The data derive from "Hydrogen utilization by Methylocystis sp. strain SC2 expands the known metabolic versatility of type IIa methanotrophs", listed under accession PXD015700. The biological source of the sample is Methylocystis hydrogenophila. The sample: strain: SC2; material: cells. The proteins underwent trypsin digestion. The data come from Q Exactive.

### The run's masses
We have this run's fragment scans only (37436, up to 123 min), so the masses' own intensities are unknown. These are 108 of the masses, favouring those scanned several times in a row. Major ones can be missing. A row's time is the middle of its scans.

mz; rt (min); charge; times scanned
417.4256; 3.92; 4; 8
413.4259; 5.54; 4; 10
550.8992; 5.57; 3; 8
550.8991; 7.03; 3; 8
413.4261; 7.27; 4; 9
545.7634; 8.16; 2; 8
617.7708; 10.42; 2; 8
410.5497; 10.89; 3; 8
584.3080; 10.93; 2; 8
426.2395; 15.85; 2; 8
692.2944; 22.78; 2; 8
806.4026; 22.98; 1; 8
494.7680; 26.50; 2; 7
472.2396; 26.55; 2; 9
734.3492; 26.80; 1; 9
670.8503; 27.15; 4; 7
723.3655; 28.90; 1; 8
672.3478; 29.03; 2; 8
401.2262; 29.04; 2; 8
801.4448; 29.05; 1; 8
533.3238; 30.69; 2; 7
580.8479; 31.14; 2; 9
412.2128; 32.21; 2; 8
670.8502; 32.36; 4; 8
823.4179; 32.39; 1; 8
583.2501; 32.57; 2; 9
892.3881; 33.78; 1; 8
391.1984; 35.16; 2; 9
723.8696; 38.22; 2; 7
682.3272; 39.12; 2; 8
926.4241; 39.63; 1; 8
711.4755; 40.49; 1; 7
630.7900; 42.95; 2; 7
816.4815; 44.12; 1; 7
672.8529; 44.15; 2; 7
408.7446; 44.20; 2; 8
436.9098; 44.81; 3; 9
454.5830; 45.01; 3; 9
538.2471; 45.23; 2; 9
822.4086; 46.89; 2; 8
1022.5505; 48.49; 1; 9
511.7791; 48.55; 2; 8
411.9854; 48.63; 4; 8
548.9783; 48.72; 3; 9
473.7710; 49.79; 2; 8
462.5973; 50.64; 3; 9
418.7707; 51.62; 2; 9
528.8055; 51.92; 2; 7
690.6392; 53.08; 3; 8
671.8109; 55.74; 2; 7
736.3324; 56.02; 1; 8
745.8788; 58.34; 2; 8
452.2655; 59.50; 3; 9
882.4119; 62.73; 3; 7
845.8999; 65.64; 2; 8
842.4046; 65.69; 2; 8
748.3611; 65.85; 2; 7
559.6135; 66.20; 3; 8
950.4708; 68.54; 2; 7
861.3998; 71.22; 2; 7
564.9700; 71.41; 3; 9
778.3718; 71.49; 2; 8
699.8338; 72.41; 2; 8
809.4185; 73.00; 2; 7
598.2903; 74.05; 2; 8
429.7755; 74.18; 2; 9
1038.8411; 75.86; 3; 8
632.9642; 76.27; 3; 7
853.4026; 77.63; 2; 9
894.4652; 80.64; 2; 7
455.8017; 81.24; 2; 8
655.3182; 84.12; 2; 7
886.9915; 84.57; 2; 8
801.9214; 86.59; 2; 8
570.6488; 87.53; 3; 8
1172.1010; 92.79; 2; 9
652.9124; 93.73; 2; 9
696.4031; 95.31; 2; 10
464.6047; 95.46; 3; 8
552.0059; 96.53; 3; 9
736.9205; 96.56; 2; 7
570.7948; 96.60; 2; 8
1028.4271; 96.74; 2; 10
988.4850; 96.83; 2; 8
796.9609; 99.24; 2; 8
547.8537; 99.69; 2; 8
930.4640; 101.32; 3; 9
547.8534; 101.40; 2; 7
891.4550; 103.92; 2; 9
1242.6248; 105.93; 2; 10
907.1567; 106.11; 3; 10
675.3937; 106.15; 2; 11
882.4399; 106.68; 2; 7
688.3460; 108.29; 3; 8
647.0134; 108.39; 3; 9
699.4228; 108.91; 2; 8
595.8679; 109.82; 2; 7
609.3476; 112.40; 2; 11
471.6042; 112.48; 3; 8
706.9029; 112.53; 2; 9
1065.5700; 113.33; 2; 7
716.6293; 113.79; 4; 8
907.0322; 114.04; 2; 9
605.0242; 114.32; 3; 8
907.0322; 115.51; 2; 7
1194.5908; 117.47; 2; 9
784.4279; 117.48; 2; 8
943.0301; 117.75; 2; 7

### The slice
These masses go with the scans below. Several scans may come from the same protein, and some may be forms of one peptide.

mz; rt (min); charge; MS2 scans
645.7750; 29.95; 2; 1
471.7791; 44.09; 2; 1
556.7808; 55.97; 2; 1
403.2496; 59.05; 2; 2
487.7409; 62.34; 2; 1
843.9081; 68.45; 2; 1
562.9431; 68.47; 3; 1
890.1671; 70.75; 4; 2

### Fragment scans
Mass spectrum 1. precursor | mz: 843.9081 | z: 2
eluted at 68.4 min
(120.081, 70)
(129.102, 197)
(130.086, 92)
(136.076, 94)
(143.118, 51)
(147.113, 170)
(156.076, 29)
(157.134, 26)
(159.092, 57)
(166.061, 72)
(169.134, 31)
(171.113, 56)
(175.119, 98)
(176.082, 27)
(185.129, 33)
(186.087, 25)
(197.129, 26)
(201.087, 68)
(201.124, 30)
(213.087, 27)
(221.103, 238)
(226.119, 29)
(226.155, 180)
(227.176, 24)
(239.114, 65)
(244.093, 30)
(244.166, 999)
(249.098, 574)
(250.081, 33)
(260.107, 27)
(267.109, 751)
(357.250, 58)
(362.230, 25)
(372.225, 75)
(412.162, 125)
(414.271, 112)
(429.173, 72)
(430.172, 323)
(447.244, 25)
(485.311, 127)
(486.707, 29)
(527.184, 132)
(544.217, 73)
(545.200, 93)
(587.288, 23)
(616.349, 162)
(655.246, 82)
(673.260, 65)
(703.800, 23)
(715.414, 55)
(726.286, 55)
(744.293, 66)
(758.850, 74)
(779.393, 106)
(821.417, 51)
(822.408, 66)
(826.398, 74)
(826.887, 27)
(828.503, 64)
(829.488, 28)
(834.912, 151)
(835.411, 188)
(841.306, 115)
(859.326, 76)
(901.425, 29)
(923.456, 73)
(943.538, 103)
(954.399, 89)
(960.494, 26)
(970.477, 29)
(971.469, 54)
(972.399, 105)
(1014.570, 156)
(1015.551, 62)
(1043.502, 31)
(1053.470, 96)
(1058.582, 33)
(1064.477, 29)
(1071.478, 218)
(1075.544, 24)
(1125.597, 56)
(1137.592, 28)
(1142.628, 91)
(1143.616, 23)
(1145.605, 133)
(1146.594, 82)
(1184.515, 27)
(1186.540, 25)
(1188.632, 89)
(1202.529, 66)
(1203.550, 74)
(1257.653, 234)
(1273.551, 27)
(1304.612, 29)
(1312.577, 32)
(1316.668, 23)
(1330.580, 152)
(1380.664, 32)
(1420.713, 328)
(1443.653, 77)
Putative peptide: EHYDQADLVMAGLPK [0.99]
Labelled peaks: 147.11 y1; 244.17 y2; 357.25 y3; 414.27 y4; 485.31 y5; 616.35 y6; 715.41 y7; 828.50 y8; 943.54 y9; 1014.57 y10; 1142.63 y11; 1257.65 y12; 1420.71 y13; 779.39 y14^2; 267.11 b2; 430.17 b3; 545.20 b4; 673.26 b5; 744.29 b6; 859.33 b7; 972.40 b8; 486.71 b8^2; 1071.48 b9; 1202.53 b10; 1273.55 b11; 1330.58 b12; 1443.65 b13; 129.10 y1-H2O; 130.09 y1-NH3; 226.16 y2-H2O; 1125.60 y11-NH3; 249.10 b2-H2O; 412.16 b3-H2O; 527.18 b4-H2O; 655.25 b5-H2O; 726.29 b6-H2O; 841.31 b7-H2O; 954.40 b8-H2O; 1053.47 b9-H2O; 1184.52 b10-H2O; 1312.58 b12-H2O; 239.11 a2; 834.91 prec-H2O^2; 143.12 internal GL-CO; 171.11 internal GL; 244.09 internal DQ; 260.11 internal MAG; 544.22 internal HYDQ; 136.08 imm Y; 835.41 prec-H2O^2 13C

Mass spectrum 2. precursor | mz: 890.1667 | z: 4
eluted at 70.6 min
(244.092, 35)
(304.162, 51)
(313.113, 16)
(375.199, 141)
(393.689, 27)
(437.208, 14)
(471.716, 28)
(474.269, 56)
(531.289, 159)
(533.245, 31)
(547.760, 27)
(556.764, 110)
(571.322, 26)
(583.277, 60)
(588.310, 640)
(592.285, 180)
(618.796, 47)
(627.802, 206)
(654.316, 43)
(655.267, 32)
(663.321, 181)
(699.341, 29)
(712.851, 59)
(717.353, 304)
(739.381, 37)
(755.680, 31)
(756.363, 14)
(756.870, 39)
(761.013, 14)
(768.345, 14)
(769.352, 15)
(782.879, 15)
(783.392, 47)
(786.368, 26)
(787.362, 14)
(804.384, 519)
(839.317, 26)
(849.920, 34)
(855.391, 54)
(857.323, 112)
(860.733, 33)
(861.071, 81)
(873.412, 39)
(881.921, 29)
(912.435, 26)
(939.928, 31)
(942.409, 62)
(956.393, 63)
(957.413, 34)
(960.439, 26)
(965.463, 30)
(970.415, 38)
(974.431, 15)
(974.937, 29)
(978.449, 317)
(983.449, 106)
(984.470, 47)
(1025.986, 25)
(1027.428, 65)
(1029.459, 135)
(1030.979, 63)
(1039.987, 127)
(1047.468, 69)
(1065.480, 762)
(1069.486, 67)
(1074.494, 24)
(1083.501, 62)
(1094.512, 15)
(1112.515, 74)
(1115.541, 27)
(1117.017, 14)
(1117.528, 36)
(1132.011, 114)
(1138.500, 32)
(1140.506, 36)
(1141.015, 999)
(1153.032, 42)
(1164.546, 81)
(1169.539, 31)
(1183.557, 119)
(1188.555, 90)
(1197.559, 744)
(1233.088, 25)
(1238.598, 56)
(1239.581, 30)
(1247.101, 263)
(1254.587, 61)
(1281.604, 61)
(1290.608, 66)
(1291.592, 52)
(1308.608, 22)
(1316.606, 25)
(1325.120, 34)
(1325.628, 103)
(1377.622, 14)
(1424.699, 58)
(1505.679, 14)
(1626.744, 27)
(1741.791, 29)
Putative peptide: unassigned

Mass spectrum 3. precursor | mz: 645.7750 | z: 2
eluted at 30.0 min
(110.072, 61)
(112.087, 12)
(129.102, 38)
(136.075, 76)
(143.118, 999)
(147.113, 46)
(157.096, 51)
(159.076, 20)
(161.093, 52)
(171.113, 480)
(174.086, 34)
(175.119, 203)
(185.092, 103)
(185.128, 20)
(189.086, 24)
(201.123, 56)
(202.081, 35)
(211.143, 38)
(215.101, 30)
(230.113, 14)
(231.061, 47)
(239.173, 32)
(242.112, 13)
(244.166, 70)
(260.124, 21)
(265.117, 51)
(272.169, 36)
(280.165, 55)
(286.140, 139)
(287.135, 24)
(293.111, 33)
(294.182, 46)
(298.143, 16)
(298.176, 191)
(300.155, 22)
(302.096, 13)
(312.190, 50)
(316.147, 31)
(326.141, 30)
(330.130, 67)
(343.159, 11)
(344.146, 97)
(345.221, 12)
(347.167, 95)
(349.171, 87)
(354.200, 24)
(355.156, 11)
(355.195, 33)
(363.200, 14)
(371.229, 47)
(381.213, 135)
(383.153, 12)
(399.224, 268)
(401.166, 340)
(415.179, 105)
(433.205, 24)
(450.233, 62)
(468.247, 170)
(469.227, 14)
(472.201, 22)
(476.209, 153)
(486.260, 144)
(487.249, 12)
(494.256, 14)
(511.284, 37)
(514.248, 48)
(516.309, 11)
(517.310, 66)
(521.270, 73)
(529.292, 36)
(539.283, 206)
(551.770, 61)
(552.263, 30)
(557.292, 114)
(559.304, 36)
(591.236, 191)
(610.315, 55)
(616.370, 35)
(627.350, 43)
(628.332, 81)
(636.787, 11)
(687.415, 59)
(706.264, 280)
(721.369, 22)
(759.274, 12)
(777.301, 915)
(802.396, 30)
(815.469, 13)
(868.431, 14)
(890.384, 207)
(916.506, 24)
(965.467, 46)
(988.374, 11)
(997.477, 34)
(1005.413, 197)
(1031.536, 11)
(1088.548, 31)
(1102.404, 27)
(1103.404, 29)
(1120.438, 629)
Putative peptide: AVDDIADDEGDR [0.99]
Labelled peaks: 175.12 y1; 347.17 y3; 476.21 y4; 591.24 y5; 706.26 y6; 777.30 y7; 890.38 y8; 1005.41 y9; 1120.44 y10; 171.11 b2; 286.14 b3; 401.17 b4; 514.25 b5; 1103.40 y10-NH3; 383.15 b4-H2O; 143.12 a2; 185.13 internal IA; 215.10 internal VD; 231.06 internal DD; 300.16 internal DIA; 302.10 internal ADD; 330.13 internal VDD; 344.15 internal DDI; 415.18 internal DDIA; 112.09 imm R-NH3

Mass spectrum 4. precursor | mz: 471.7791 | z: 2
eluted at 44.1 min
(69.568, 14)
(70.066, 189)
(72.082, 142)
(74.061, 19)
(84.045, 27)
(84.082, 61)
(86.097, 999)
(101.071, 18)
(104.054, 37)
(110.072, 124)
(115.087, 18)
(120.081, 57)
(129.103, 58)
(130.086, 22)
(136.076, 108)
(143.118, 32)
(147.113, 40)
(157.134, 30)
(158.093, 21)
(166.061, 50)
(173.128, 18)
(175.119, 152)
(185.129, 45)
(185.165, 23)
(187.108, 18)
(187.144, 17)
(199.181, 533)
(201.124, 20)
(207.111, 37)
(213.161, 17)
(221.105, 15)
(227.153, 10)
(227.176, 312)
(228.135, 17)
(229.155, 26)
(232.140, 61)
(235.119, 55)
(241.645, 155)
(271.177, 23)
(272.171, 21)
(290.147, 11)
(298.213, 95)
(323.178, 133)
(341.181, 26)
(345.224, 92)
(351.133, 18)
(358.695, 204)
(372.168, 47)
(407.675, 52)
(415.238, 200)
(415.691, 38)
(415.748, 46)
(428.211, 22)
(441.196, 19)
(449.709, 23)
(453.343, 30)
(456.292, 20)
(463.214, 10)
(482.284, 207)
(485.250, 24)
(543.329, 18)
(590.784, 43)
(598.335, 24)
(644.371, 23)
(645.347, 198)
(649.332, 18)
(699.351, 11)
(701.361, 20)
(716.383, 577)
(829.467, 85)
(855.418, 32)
Putative peptide: LLAYHLGR [0.99]
Labelled peaks: 175.12 y1; 232.14 y2; 345.22 y3; 482.28 y4; 241.65 y4^2; 645.35 y5; 323.18 y5^2; 716.38 y6; 358.70 y6^2; 829.47 y7; 415.24 y7^2; 227.18 b2; 298.21 b3; 598.34 b5; 158.09 y1-NH3; 699.35 y6-NH3; 199.18 a2; 157.13 internal LA-CO; 185.13 internal LA; 372.17 internal AYH; 485.25 internal LAYH; 86.10 imm L/I; 110.07 imm H; 136.08 imm Y

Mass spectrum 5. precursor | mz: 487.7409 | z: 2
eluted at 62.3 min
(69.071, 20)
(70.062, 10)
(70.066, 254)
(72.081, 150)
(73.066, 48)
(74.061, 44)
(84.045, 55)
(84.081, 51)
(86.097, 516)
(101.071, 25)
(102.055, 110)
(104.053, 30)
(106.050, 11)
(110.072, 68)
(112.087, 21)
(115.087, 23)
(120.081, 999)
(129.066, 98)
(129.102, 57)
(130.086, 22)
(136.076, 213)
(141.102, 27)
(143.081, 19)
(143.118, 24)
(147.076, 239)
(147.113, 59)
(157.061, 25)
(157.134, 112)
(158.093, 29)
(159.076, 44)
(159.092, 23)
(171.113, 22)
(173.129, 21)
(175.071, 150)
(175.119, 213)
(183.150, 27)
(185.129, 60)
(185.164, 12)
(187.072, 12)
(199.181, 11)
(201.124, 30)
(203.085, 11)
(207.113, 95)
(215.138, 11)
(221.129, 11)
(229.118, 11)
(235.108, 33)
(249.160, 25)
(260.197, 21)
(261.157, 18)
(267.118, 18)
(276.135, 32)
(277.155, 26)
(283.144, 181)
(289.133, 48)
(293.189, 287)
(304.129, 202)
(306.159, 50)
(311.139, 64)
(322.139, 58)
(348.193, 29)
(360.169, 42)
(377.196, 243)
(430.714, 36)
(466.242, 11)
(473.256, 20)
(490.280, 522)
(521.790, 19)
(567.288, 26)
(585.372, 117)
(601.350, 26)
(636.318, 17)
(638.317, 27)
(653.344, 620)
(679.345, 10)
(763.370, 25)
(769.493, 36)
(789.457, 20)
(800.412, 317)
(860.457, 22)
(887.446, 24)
Putative peptide: SSFYLAMR [0.99]
Labelled peaks: 175.12 y1; 306.16 y2; 377.20 y3; 490.28 y4; 653.34 y5; 800.41 y6; 887.45 y7; 175.07 b2; 322.14 b3; 158.09 y1-NH3; 289.13 y2-NH3; 360.17 y3-NH3; 473.26 y4-NH3; 636.32 y5-NH3; 157.06 b2-H2O; 304.13 b3-H2O; 147.08 a2; 157.13 internal LA-CO; 185.13 internal LA; 203.09 internal AM; 207.11 internal SF-CO; 235.11 internal SF; 249.16 internal YL-CO; 277.16 internal YL; 283.14 internal FY-CO; 311.14 internal FY; 348.19 internal YLA; 86.10 imm L/I; 104.05 imm M; 112.09 imm R-NH3; 120.08 imm F; 136.08 imm Y

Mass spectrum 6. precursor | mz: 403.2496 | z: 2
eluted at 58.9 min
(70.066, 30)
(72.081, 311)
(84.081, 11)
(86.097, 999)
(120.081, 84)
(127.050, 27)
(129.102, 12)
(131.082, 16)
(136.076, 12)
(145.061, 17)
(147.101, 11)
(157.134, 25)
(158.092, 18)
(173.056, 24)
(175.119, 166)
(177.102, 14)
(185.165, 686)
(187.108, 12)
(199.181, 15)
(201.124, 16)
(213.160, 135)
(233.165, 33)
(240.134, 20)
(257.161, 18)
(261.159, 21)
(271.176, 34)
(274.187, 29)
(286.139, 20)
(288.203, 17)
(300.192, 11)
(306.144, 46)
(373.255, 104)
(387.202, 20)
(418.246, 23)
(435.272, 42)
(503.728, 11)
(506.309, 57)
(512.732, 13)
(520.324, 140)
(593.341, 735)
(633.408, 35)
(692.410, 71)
Putative peptide: LVSAFLR [0.99]
Labelled peaks: 175.12 y1; 288.20 y2; 435.27 y3; 506.31 y4; 593.34 y5; 692.41 y6; 213.16 b2; 300.19 b3; 158.09 y1-NH3; 271.18 y2-NH3; 418.25 y3-NH3; 185.17 a2; 187.11 internal VS; 233.17 internal FL-CO; 261.16 internal FL; 306.14 internal SAF; 72.08 imm V; 86.10 imm L/I; 120.08 imm F
Likely also present: GDLFVVR, charge 2, m/z 403.23; its peaks: 173.06 b2; 274.19 y2; 286.14 b3; 373.26 y3; 520.32 y4; 633.41 y5

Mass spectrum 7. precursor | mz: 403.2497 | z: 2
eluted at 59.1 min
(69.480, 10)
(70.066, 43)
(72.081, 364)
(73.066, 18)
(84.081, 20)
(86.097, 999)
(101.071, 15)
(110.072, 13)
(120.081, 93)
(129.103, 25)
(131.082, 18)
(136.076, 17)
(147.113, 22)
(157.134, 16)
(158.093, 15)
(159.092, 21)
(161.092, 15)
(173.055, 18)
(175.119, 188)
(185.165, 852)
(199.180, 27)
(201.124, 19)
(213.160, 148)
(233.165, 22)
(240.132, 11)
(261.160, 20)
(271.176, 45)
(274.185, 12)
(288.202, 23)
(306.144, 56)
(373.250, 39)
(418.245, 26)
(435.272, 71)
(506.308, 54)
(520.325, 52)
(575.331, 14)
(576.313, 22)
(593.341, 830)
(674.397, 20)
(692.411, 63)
Same precursor as scan 6 and at about the same time. Shared peaks include scan 6's b2, y1, y2, y3, y4, y5 and y6.
Putative peptide: LVSAFLR [0.99]
Labelled peaks: 175.12 y1; 288.20 y2; 435.27 y3; 506.31 y4; 593.34 y5; 692.41 y6; 213.16 b2; 158.09 y1-NH3; 271.18 y2-NH3; 418.25 y3-NH3; 575.33 y5-H2O; 576.31 y5-NH3; 674.40 y6-H2O; 185.17 a2; 233.17 internal FL-CO; 261.16 internal FL; 306.14 internal SAF; 72.08 imm V; 86.10 imm L/I; 120.08 imm F

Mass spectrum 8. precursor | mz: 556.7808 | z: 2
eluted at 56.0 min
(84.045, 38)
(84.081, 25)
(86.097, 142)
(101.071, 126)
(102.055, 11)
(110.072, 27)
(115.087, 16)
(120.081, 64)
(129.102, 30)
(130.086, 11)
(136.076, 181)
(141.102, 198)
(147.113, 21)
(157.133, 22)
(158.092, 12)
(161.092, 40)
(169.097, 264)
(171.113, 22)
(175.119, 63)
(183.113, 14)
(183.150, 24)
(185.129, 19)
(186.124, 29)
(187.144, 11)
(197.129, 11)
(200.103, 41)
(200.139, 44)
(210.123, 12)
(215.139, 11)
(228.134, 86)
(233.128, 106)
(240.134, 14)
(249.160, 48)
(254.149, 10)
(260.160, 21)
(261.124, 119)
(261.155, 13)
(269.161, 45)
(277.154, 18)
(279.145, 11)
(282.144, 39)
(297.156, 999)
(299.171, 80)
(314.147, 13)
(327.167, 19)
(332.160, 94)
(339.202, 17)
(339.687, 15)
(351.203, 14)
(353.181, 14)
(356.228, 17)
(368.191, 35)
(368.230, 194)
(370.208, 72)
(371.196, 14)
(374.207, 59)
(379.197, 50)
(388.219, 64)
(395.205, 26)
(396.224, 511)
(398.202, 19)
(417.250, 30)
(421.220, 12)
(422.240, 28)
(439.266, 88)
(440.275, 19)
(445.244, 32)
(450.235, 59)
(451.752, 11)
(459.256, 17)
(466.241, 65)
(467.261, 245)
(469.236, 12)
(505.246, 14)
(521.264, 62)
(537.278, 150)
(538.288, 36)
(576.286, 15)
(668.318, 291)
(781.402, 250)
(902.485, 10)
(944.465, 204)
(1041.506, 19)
Putative peptide: APYIMAAGYR [0.50]; or APYLMAAGYR [0.50]
Labelled peaks, taking the likeliest candidate: 175.12 y1; 395.21 y3; 466.24 y4; 537.28 y5; 668.32 y6; 781.40 y7; 944.47 y8; 521.26 y9^2; 169.10 b2; 332.16 b3; 445.24 b4; 576.29 b5; 158.09 y1-NH3; 314.15 b3-H2O; 141.10 a2; 417.25 a4; 200.10 internal AAG; 374.21 internal PYI; 505.25 internal PYIM; 86.10 imm L/I; 136.08 imm Y

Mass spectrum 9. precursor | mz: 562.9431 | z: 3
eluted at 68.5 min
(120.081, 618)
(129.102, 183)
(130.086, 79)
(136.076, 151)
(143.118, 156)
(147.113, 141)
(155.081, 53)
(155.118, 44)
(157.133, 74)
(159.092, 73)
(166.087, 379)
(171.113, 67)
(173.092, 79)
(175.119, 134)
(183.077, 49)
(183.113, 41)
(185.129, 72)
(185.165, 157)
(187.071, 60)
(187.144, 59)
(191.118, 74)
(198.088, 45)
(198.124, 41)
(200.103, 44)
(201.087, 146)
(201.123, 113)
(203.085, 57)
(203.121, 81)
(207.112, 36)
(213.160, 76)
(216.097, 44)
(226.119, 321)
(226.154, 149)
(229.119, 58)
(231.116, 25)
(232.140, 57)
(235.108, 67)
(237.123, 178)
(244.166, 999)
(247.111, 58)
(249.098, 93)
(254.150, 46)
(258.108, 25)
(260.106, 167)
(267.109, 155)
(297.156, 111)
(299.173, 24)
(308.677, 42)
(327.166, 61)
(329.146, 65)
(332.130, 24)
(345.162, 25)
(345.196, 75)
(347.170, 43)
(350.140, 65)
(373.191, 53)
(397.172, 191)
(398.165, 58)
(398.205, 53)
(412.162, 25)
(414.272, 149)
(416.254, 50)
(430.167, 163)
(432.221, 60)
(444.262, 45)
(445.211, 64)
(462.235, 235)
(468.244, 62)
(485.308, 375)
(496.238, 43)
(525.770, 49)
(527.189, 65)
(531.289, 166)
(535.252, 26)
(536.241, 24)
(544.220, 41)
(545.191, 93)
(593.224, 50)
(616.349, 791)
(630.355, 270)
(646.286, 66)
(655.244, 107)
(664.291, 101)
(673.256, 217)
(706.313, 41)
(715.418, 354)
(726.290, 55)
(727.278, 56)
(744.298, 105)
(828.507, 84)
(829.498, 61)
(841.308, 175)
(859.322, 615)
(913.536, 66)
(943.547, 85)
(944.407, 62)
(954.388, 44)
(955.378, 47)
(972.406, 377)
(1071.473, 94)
The same neutral mass as scan 1, in a different charge state and at about the same time. Recurring here: that scan's b9, y1, y2, y4, y5, y6, y7 and y8.
Putative peptide: EHYDQADLVMAGLPK [0.99]
Labelled peaks: 147.11 y1; 244.17 y2; 414.27 y4; 485.31 y5; 616.35 y6; 308.68 y6^2; 715.42 y7; 828.51 y8; 267.11 b2; 430.17 b3; 673.26 b5; 744.30 b6; 859.32 b7; 972.41 b8; 1071.47 b9; 536.24 b9^2; 129.10 y1-H2O; 130.09 y1-NH3; 226.15 y2-H2O; 249.10 b2-H2O; 412.16 b3-H2O; 527.19 b4-H2O; 655.24 b5-H2O; 726.29 b6-H2O; 841.31 b7-H2O; 954.39 b8-H2O; 955.38 b8-NH3; 944.41 a8; 143.12 internal GL-CO; 171.11 internal GL; 185.17 internal LV-CO; 187.07 internal AD; 200.10 internal QA; 201.12 internal DL-CO; 203.09 internal MA; 203.12 internal VM-CO; 213.16 internal LV; 229.12 internal DL; 231.12 internal VM; 260.11 internal MAG; 373.19 internal MAGL; 136.08 imm Y

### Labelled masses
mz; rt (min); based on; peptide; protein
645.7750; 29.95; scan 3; AVDDIADDEGDR; hpnD
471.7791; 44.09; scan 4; LLAYHLGR; hpnD
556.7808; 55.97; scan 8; APYIMAAGYR (I or L uncertain); hpnD
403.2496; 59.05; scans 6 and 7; LVSAFLR; hpnD
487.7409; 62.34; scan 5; SSFYLAMR; hpnD
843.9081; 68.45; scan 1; EHYDQADLVMAGLPK; hpnD
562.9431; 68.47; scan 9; EHYDQADLVMAGLPK; hpnD
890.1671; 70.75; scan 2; no label; -

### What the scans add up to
- Scans 1, 3, 4, 5, 6, 7, 8 and 9: 6 peptides of Presqualene diphosphate synthase HpnD (hpnD, A0A3G8M1A2, Methylocystis rosea). These scans cover residues 21-28, 47-58, 162-169, 228-242, 247-256 and 281-287 of its 291 residues.